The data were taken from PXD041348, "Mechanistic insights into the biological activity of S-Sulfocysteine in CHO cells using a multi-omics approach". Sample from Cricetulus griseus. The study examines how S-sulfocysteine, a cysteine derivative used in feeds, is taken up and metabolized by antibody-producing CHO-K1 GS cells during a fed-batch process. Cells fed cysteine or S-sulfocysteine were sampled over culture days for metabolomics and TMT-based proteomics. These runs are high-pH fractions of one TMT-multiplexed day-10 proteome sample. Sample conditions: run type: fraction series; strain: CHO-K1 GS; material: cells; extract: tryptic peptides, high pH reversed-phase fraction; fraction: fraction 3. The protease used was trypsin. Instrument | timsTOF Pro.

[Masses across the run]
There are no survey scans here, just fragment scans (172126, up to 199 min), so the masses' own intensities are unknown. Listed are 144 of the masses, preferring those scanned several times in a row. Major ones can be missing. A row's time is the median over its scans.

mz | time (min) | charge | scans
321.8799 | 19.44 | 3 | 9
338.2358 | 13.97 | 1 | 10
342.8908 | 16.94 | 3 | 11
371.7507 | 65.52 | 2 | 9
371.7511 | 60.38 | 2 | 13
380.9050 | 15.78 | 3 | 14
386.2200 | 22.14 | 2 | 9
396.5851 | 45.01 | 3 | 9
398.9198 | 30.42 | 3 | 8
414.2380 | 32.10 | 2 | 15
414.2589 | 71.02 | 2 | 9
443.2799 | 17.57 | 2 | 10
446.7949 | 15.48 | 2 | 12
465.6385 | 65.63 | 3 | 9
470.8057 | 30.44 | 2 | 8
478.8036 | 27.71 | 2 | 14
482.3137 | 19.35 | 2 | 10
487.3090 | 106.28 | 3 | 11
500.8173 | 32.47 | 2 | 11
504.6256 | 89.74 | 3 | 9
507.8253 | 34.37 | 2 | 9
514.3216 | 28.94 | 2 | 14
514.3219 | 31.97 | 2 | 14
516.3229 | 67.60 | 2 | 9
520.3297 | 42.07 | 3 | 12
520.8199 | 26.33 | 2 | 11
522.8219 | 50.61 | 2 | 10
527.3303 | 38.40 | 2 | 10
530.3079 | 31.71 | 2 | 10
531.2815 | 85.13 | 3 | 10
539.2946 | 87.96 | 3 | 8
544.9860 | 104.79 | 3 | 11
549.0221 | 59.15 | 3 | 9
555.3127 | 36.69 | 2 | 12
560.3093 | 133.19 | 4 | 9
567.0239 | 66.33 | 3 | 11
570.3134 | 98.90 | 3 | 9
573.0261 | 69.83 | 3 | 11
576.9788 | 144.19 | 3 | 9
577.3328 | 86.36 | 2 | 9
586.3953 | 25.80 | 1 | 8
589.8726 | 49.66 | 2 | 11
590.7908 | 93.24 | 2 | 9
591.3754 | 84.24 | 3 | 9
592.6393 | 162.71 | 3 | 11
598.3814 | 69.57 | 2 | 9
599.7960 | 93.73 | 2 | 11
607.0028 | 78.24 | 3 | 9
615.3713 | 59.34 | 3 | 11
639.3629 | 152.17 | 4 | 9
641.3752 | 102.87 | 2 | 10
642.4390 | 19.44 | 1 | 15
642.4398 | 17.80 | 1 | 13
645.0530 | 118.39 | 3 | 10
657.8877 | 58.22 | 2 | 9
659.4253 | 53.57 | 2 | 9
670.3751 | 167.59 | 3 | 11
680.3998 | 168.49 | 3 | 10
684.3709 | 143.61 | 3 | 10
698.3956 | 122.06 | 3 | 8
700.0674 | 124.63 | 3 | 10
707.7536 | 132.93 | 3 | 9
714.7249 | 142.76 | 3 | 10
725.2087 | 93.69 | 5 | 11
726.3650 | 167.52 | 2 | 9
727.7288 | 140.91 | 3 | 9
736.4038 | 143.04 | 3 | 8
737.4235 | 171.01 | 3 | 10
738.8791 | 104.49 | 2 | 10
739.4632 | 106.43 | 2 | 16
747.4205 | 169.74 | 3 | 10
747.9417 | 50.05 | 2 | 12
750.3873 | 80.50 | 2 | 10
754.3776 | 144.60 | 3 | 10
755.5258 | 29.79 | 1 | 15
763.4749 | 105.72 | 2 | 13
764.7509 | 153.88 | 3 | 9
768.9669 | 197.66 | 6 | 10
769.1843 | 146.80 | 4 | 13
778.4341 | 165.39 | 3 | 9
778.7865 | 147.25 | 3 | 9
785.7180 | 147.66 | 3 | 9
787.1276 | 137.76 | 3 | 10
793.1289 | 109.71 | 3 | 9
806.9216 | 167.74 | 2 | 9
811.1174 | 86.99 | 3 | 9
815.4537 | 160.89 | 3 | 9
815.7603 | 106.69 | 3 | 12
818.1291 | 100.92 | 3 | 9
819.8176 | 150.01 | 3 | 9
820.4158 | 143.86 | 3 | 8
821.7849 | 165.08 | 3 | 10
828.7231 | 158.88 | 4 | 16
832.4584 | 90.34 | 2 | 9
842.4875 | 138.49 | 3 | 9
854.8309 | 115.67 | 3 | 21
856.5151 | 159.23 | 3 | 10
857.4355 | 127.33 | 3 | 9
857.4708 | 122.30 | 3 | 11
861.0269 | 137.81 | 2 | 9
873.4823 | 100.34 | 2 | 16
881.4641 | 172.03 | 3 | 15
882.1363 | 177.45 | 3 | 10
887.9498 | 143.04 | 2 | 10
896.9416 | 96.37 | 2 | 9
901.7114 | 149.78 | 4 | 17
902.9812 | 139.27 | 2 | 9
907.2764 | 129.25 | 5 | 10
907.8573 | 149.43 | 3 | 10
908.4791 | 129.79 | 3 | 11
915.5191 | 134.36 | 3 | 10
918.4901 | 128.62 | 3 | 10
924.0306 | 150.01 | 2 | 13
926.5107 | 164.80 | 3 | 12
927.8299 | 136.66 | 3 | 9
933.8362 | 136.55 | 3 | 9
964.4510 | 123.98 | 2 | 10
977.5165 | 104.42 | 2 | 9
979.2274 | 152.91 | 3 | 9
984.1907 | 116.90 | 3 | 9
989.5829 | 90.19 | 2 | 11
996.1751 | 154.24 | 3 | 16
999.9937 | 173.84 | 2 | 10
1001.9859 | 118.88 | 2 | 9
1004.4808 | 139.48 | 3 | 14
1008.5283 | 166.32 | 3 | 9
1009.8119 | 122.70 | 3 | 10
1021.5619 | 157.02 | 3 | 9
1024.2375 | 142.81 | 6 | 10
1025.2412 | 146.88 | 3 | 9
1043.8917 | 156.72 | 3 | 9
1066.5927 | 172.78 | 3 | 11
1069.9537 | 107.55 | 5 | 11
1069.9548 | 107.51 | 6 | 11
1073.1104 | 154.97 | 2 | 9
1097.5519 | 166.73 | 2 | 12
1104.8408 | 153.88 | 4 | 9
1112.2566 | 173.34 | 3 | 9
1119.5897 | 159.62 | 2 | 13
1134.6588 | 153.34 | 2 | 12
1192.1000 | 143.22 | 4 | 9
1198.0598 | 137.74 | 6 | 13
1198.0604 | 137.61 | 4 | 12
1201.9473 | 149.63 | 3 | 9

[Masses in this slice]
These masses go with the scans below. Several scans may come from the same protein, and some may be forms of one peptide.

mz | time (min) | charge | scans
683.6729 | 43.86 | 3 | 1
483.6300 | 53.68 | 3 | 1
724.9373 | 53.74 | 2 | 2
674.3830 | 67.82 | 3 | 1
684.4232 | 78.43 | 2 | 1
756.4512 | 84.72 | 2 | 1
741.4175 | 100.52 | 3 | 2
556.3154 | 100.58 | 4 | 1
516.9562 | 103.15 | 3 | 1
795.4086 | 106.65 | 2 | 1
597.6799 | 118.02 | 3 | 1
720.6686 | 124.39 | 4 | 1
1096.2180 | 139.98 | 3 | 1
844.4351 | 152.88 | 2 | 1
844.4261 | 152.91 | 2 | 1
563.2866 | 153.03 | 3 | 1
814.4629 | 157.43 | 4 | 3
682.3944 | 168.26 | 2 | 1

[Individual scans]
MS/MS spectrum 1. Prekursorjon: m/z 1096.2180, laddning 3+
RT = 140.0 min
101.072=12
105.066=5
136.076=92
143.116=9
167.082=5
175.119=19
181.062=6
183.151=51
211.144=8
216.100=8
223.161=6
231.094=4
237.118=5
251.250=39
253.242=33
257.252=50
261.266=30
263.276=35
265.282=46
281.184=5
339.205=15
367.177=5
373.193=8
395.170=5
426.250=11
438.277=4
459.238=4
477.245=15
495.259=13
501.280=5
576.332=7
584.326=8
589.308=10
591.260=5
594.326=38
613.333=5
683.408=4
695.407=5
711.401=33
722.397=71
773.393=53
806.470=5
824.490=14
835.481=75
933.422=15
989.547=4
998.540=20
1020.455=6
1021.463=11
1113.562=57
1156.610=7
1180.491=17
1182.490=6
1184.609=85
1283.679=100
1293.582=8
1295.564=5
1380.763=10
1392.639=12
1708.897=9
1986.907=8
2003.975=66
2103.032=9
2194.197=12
Marked peaks:
y1 +R	175.12
y5	589.31
y7 +PS	773.39
y8 +C[Carbamidomethyl]	933.42
y9 +S	1020.46
y10 +C[Carbamidomethyl]	1180.49
y11 +L	1293.58
y12 +V	1392.64
y18	2003.98
y19 +V	2103.03
b4	722.40
b5 +L	835.48
b6 +Y	998.54
b7 +D	1113.56
b8 +A	1184.61
b9 +V	1283.68
b13	1708.90
y18-NH3	1986.91
b3-H2O	576.33
a8	1156.61
PI internal	211.14
immonium Q	101.07
immonium Y	136.08
Sequence: [TMTpro]-TTSQLYDAVPIQSSVVLC[Carbamidomethyl]SC[Carbamidomethyl]PSPSMVR
Posterior probability: 99%

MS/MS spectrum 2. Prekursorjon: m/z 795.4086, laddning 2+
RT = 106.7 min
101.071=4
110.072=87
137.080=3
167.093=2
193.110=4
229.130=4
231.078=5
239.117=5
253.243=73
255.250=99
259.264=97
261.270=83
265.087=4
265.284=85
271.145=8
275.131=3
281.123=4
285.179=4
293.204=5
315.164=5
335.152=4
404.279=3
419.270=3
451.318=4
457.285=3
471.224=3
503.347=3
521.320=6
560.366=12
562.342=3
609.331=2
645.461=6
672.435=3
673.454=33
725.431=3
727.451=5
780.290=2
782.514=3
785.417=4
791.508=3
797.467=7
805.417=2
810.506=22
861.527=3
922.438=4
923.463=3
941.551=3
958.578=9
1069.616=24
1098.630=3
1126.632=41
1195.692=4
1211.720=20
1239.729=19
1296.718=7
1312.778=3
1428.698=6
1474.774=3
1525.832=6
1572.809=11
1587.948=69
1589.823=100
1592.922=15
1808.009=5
Marked peaks:
y7	780.29
b1 +[TMTpro]-V	404.28
b2 +V	503.35
b3 +G	560.37
b4 +I	673.45
b5 +H	810.51
b6 +M	941.55
b7 +Q	1069.62
b8 +G	1126.63
b9 +I	1239.73
b10 +G	1296.72
a4	645.46
a5	782.51
a8	1098.63
a9	1211.72
immonium Q	101.07
immonium H	110.07
Sequence: [TMTpro]-VVGIHMQGIGC[Carbamidomethyl]D
Posterior probability: 99%

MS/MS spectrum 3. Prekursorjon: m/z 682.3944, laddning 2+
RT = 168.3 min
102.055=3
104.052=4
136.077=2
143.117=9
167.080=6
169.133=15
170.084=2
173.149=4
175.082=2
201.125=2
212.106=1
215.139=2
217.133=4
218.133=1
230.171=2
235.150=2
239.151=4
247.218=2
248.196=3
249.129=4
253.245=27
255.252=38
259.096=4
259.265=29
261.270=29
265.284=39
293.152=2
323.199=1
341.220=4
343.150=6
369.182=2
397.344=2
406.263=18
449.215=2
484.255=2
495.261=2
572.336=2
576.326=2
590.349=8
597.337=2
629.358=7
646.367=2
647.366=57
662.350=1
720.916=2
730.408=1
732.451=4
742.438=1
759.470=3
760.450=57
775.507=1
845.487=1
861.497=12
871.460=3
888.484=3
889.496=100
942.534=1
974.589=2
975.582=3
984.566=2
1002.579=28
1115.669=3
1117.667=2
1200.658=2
Marked peaks:
y2 +MV	249.13
b1 +[TMTpro]-T	406.26
b3 +PS	590.35
b4 +G	647.37
b5 +L	760.45
b6 +E	889.50
b7 +L	1002.58
b8 +L	1115.67
b3-H2O	572.34
b4-H2O	629.36
b5-H2O	742.44
b7-H2O	984.57
a6	861.50
a7	974.59
immonium E	102.06
immonium M	104.05
Sequence: [TMTpro]-TPSGLELLMV
Posterior probability: 99%

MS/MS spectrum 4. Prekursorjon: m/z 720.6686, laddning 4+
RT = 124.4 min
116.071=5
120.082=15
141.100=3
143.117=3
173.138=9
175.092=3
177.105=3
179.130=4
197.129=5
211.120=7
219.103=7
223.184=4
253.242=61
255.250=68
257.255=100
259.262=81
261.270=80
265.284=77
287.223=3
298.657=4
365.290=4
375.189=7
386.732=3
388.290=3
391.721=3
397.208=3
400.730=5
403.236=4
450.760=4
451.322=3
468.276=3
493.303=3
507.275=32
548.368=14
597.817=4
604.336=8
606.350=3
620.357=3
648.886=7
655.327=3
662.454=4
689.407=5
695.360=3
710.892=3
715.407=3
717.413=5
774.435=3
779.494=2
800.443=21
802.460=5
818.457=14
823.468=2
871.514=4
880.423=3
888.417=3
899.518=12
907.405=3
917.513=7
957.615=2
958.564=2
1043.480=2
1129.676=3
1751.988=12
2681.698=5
Marked peaks:
y1 +K[TMTpro]	451.32
y2 +P	548.37
y6²⁺	648.89
b2 +[TMTpro]-SD	507.28
b3 +P	604.34
b4 +I	717.41
b5 +T	818.46
b6 +V	917.51
b8 +VL	1129.68
b5-H2O	800.44
b6-H2O	899.52
Sequence: [TMTpro]-SDPITVVLPEEVSK[TMTpro]DNPK[TMTpro]
Posterior probability: 99%

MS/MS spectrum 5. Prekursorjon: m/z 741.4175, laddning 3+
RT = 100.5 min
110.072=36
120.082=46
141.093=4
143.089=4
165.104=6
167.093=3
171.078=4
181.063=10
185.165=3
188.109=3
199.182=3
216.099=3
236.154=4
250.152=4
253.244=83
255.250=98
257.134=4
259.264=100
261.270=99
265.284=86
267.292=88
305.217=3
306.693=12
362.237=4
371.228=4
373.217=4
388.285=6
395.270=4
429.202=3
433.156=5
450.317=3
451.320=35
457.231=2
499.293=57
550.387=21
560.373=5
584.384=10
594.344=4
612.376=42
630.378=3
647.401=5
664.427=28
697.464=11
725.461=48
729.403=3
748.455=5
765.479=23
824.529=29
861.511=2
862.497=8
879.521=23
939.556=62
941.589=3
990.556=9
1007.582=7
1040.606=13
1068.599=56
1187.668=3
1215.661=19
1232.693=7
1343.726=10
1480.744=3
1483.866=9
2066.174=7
Marked peaks:
y1 +K[TMTpro]	451.32
y2 +V	550.39
y3 +N	664.43
y4 +T	765.48
y5 +N	879.52
y6 +Q	1007.58
b1 +[TMTpro]-G	362.24
b2 +H	499.29
b2²⁺	250.15
b3 +I	612.38
b3²⁺	306.69
b4 +I	725.46
b5 +V	824.53
b6 +D	939.56
b7 +E	1068.60
b8 +F	1215.66
b9 +Q	1343.73
y3-NH3	647.40
y4-NH3	748.46
y5-H2O	861.51
y6-NH3	990.56
y10-NH3	1480.74
a3	584.38
a4	697.46
a7	1040.61
a8	1187.67
NT internal	216.10
IVDE internal	457.23
immonium H	110.07
immonium F	120.08
Sequence: [TMTpro]-GHIIVDEFQNTNVK[TMTpro]
Posterior probability: 99%

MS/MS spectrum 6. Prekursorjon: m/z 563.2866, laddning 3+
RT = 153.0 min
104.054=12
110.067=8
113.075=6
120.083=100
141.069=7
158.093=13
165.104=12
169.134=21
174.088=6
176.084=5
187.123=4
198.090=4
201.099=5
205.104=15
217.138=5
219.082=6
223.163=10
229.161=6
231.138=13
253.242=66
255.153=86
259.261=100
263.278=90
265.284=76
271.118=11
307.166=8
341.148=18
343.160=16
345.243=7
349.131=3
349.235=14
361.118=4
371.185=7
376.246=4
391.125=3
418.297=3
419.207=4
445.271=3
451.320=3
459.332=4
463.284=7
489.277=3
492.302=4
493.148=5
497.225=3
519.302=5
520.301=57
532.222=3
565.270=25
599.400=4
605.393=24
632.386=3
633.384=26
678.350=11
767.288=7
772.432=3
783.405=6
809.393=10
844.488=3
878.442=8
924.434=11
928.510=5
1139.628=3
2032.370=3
Marked peaks:
y4	565.27
y5 +L	678.35
y6 +M	809.39
y7 +D	924.43
b1 +[TMTpro]-A	376.25
b2 +S	463.28
b3 +G	520.30
b4 +I	633.38
y1-NH3	158.09
b2-H2O	445.27
a3	492.30
a4	605.39
immonium M	104.05
immonium F	120.08
Sequence: [TMTpro]-ASGIMDMLFQDR
Posterior probability: 99%

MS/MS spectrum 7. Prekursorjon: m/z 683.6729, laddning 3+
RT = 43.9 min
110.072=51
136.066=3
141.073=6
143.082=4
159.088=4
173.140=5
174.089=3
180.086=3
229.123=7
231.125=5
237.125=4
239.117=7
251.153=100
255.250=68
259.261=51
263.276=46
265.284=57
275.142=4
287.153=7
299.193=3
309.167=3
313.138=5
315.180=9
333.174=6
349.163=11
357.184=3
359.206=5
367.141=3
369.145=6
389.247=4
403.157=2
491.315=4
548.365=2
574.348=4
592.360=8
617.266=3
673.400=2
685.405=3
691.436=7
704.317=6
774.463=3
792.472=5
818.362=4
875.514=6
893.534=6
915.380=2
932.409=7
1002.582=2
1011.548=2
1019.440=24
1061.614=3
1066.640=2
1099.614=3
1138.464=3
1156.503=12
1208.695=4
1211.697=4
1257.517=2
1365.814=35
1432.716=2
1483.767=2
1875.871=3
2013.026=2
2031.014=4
Marked peaks:
y3 +PSR	359.21
y6 +SEE	704.32
y7 +N	818.36
y8 +N	932.41
y9 +S	1019.44
y10 +H	1156.50
b2 +[TMTpro]-VS	491.32
b3 +T	592.36
b4 +V	691.44
b5 +T	792.47
b6 +T	893.53
b11	1432.72
y8-NH3	915.38
b3-H2O	574.35
b5-H2O	774.46
b6-H2O	875.51
b8-H2O	1099.61
SNNS internal	403.16
immonium H	110.07
Sequence: [TMTpro]-VSTVTTHSNNSEEPSR
Posterior probability: 99%

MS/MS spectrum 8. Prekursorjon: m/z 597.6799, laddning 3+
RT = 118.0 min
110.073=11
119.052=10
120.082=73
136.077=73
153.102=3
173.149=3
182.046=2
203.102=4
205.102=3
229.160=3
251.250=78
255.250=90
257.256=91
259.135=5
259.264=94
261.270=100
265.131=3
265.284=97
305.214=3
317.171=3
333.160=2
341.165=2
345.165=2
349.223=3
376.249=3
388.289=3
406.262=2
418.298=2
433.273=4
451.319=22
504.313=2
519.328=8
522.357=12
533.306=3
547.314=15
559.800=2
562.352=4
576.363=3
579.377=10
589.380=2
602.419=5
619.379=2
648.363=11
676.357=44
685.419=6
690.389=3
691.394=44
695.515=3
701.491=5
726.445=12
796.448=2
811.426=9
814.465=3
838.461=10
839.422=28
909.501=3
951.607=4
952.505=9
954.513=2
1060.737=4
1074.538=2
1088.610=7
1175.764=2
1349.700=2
Marked peaks:
y1 +K[TMTpro]	451.32
y2 +Q	579.38
y3 +F	726.45
b1 +[TMTpro]-A	376.25
b2 +G	433.27
b3 +N	547.31
b4 +E	676.36
b5 +Y	839.42
b6 +L	952.51
y2-NH3	562.35
a4	648.36
a5	811.43
immonium F	120.08
immonium Y	136.08
tag ion	305.21
Sequence: [TMTpro]-AGNEYLIFQK[TMTpro]
Posterior probability: 99%

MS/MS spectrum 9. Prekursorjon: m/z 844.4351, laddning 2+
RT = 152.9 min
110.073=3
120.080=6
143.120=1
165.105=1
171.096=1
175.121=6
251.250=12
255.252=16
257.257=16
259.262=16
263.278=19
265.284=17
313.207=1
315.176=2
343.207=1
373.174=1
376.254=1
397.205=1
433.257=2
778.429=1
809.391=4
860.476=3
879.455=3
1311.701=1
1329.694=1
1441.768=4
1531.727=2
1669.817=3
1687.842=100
Marked peaks:
y1 +R	175.12
y6	809.39
b1 +[TMTpro]-A	376.25
b6	879.46
precursor	1687.84
immonium F	120.08
Sequence: [TMTpro]-ASGIMDMLFQDR
Posterior probability: 90%

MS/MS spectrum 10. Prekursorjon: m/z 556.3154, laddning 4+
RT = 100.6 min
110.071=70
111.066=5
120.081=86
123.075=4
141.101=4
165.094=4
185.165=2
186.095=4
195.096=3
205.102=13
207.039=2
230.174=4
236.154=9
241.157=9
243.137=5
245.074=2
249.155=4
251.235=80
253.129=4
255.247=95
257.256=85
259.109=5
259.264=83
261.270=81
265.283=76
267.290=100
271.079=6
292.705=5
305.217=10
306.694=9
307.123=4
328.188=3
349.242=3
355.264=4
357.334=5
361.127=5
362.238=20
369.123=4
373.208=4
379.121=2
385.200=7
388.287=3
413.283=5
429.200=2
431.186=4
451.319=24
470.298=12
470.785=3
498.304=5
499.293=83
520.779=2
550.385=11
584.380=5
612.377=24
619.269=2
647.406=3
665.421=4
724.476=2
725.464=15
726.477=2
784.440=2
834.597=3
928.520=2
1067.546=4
Same neutral mass as scan 5, at another charge and at about the same time. Shared peaks include scan 5's b1, b2, b3, b3²⁺, b4, y1 and y2.
Marked peaks:
y1 +K[TMTpro]	451.32
y2 +V	550.39
b1 +[TMTpro]-G	362.24
b2 +H	499.29
b3 +I	612.38
b3²⁺	306.69
b4 +I	725.46
y3-NH3	647.41
a3	584.38
IVD internal	328.19
immonium H	110.07
immonium F	120.08
Sequence: [TMTpro]-GHIIVDEFQNTNVK[TMTpro]
Posterior probability: 90%

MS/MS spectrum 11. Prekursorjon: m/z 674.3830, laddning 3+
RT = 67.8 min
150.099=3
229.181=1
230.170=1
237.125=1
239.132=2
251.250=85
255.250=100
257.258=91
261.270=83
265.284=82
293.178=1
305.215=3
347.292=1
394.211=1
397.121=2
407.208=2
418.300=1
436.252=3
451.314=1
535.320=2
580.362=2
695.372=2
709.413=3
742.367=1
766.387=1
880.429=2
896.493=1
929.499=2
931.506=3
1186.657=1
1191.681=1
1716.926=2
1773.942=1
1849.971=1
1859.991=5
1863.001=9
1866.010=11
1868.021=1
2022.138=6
Marked peaks:
y1 +K[TMTpro]	451.31
y2 +E	580.36
b1 +[TMTpro]-M	436.25
b2 +V	535.32
b4 +C[Carbamidomethyl]A	766.39
b5 +N	880.43
tag ion	305.22
Sequence: [TMTpro]-MVC[Carbamidomethyl]ANK[TMTpro]EEK[TMTpro]
Posterior probability: 90%

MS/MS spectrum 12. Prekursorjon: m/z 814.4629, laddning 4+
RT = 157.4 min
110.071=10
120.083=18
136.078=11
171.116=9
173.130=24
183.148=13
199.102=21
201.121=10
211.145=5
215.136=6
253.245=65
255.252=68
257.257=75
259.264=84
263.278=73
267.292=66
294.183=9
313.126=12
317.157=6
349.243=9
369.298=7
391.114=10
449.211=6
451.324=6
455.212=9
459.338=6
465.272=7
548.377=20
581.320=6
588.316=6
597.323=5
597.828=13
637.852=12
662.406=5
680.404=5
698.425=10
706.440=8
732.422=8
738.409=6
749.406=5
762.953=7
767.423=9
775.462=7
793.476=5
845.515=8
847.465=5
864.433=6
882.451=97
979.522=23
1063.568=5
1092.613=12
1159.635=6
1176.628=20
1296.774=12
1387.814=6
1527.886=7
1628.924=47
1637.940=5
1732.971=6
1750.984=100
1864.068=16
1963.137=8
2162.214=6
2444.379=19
Relative to scan 4, the neutral mass is about 375.18 Da heavier. Shared peaks include that scan's y1 and y2. Moved by the same mass: scan 4's b2 to 882.45 (b5 here), b3 to 979.52 (b6 here).
Marked peaks:
y1 +K[TMTpro]	451.32
y2 +P	548.38
y3 +N	662.41
y6 +SK[TMTpro]D	1296.77
y7²⁺ +V	698.43
y8²⁺ +E	762.95
y10 +PE	1750.98
y11 +L	1864.07
y12 +V	1963.14
b3 +[TMTpro]-LFD	680.40
b4 +S	767.42
b5 +D	882.45
b6 +P	979.52
y10-H2O	1732.97
b4-H2O	749.41
b5-H2O	864.43
PEEV internal	455.21
immonium F	120.08
Sequence: [TMTpro]-LFDSDPITVVLPEEVSK[TMTpro]DNPK[TMTpro]
Posterior probability: 99%

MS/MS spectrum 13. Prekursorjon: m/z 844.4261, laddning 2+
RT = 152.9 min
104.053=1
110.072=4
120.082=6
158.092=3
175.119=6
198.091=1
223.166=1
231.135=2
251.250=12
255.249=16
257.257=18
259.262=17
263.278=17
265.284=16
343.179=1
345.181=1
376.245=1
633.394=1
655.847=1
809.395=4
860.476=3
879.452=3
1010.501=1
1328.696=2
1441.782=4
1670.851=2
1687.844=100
Same neutral mass as scan 6, at another charge and at about the same time. Shared peaks include scan 6's b1, b4 and y6.
Marked peaks:
y1 +R	175.12
y6	809.40
b1 +[TMTpro]-A	376.25
b4 +SGI	633.39
b6 +MD	879.45
b7 +M	1010.50
y1-NH3	158.09
precursor	1687.84
immonium M	104.05
immonium F	120.08
Sequence: [TMTpro]-ASGIMDMLFQDR
Posterior probability: 90%

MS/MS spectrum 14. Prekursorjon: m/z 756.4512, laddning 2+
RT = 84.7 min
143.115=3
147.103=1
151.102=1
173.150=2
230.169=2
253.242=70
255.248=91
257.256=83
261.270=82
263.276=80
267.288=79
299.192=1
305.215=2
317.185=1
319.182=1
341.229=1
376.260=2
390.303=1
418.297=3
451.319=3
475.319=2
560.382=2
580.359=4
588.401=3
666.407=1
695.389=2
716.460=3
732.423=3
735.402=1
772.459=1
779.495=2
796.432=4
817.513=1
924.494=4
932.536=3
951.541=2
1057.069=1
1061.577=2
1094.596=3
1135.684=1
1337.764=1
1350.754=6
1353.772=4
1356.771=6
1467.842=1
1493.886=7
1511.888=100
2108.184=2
Marked peaks:
y1 +K[TMTpro]	451.32
y2 +E	580.36
y3 +D	695.39
y4 +T	796.43
y5 +Q	924.49
y7 +GI	1094.60
b1 +[TMTpro]-L	418.30
b2 +G	475.32
b3 +I	588.40
b4 +Q	716.46
b5 +T	817.51
b6 +D	932.54
b7 +E	1061.58
a1	390.30
precursor	1511.89
tag ion	305.22
Sequence: [TMTpro]-LGIQTDEK[TMTpro]
Posterior probability: 90%
Probable second peptide in the scan: [TMTpro]-AAIGDINTK[TMTpro] [z=2] - y3 666.41, b5 732.42, y4 779.50, y6 951.54

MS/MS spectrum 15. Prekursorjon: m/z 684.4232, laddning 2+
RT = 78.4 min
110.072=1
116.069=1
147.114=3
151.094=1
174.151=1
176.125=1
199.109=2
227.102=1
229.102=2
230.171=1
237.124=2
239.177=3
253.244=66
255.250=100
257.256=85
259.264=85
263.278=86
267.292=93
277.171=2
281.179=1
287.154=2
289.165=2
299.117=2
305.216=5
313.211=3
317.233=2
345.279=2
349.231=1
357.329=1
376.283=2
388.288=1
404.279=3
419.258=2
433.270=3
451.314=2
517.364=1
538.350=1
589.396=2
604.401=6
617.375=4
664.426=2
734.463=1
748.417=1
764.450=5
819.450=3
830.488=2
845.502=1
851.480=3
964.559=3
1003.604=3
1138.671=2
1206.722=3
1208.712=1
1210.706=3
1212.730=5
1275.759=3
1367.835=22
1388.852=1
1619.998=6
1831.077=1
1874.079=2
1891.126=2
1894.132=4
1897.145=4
Marked peaks:
y1 +K[TMTpro]	451.31
y2 +S	538.35
y4 +PE	764.45
y5 +S	851.48
y6 +L	964.56
b1 +[TMTpro]-V	404.28
b2 +L	517.36
b3 +S	604.40
b5 +PE	830.49
a1	376.28
precursor	1367.84
Sequence: [TMTpro]-VLSPESK[TMTpro]
Posterior probability: 90%

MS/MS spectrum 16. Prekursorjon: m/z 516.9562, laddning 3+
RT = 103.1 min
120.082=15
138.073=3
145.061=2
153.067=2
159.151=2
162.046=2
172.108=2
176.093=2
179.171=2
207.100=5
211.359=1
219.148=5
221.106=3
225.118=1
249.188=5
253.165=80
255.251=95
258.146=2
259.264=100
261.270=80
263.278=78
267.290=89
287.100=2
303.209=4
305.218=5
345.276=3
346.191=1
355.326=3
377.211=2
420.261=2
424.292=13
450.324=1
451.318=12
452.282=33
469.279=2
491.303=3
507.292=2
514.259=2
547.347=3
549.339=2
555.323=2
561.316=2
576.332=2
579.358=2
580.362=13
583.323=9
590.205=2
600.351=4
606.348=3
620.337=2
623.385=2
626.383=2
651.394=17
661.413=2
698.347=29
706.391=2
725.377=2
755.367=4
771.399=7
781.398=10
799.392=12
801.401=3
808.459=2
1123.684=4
Marked peaks:
y1 +K[TMTpro]	451.32
y2 +E	580.36
y3 +A	651.39
b1 +[TMTpro]-F	452.28
b2 +M	583.32
b3 +D	698.35
b4 +T	799.39
b4-H2O	781.40
a1	424.29
a2	555.32
a4	771.40
immonium F	120.08
Sequence: [TMTpro]-FMDTVAEK[TMTpro]
Posterior probability: 99%

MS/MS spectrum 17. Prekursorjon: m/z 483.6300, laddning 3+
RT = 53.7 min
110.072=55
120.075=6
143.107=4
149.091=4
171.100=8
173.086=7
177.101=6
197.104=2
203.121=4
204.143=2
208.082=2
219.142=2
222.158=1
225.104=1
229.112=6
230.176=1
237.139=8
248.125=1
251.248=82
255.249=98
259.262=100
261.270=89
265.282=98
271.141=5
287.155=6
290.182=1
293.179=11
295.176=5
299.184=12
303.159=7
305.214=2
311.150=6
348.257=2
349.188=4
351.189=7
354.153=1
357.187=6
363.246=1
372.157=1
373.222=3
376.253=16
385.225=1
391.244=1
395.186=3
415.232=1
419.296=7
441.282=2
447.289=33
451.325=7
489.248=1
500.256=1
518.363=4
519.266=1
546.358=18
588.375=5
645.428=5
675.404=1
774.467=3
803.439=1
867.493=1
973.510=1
Marked peaks:
y1 +K[TMTpro]	451.33
y2 +H	588.38
y3 +S	675.40
b1 +[TMTpro]-A	376.25
b2 +A	447.29
b3 +V	546.36
b4 +V	645.43
b5 +E	774.47
a1	348.26
a2	419.30
a3	518.36
immonium H	110.07
tag ion	305.21
Sequence: [TMTpro]-AAVVESHK[TMTpro]
Posterior probability: 99%

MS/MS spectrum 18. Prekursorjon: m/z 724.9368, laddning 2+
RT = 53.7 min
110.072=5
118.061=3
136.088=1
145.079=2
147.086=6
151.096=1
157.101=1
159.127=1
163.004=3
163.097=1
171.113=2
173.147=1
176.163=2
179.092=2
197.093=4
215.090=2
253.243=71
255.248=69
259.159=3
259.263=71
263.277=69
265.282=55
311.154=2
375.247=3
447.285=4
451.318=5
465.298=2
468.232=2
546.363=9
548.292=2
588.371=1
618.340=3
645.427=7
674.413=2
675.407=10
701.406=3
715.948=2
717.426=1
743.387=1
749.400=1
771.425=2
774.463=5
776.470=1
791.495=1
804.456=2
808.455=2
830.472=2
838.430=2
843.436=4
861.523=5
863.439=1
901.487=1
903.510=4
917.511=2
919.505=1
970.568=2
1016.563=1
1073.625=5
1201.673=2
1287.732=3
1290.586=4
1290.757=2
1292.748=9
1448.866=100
Same neutral mass as scan 17, at another charge and at about the same time. Shared peaks include scan 17's b2, b3, b4, b5, y1, y2 and y3.
Marked peaks:
y1 +K[TMTpro]	451.32
y2 +H	588.37
y3 +S	675.41
y4 +E	804.46
y5 +V	903.51
y7 +AV	1073.63
b2 +[TMTpro]-AA	447.29
b3 +V	546.36
b4 +V	645.43
b5 +E	774.46
precursor-H2O²⁺	715.95
precursor	1448.87
immonium H	110.07
Sequence: [TMTpro]-AAVVESHK[TMTpro]
Posterior probability: 90%

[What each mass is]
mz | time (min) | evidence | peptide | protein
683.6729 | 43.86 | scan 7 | [TMTpro]-VSTVTTHSNNSEEPSR | Clu
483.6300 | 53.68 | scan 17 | [TMTpro]-AAVVESHK[TMTpro] | Gsr
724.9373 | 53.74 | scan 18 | [TMTpro]-AAVVESHK[TMTpro] | Gsr
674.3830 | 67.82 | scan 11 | [TMTpro]-MVC[Carbamidomethyl]ANK[TMTpro]EEK[TMTpro] | Gsr
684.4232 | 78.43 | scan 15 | [TMTpro]-VLSPESK[TMTpro] | Pdpk1
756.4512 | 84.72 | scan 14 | [TMTpro]-LGIQTDEK[TMTpro] | Gsr
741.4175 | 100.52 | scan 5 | [TMTpro]-GHIIVDEFQNTNVK[TMTpro] | Gsr
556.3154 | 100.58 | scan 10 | [TMTpro]-GHIIVDEFQNTNVK[TMTpro] | Gsr
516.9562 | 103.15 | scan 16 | [TMTpro]-FMDTVAEK[TMTpro] | Clu
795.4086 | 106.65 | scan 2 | [TMTpro]-VVGIHMQGIGC[Carbamidomethyl]D | Gsr
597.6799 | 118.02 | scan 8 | [TMTpro]-AGNEYLIFQK[TMTpro] | Pdpk1
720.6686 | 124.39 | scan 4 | [TMTpro]-SDPITVVLPEEVSK[TMTpro]DNPK[TMTpro] | Clu
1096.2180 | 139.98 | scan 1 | [TMTpro]-TTSQLYDAVPIQSSVVLC[Carbamidomethyl]SC[Carbamidomethyl]PSPSMVR | Pdpk1
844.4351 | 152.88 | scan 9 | [TMTpro]-ASGIMDMLFQDR | Clu
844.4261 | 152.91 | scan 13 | [TMTpro]-ASGIMDMLFQDR | Clu
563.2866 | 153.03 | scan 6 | [TMTpro]-ASGIMDMLFQDR | Clu
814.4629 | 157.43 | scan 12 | [TMTpro]-LFDSDPITVVLPEEVSK[TMTpro]DNPK[TMTpro] | Clu
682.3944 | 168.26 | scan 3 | [TMTpro]-TPSGLELLMV | Gsr

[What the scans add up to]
- Scans 1, 8 and 15: 3 peptides of 3-phosphoinositide-dependent protein kinase 1 (Pdpk1, A0A8C2LH99). These scans cover residues 4-30, 232-238 and 287-296 of its 559 residues.
- Scans 2, 3, 5, 10, 11, 14, 17 and 18: 6 peptides of Glutathione reductase (Gsr, A0A3L7IJ87). These scans cover residues 66-73, 277-286, 323-344 and 441-461 of its 498 residues.
- Scans 4, 6, 7, 9, 12, 13 and 16: 5 peptides of Clusterin (Clu, G3HNJ3). These scans cover residues 182-193, 384-399 and 407-435 of its 447 residues.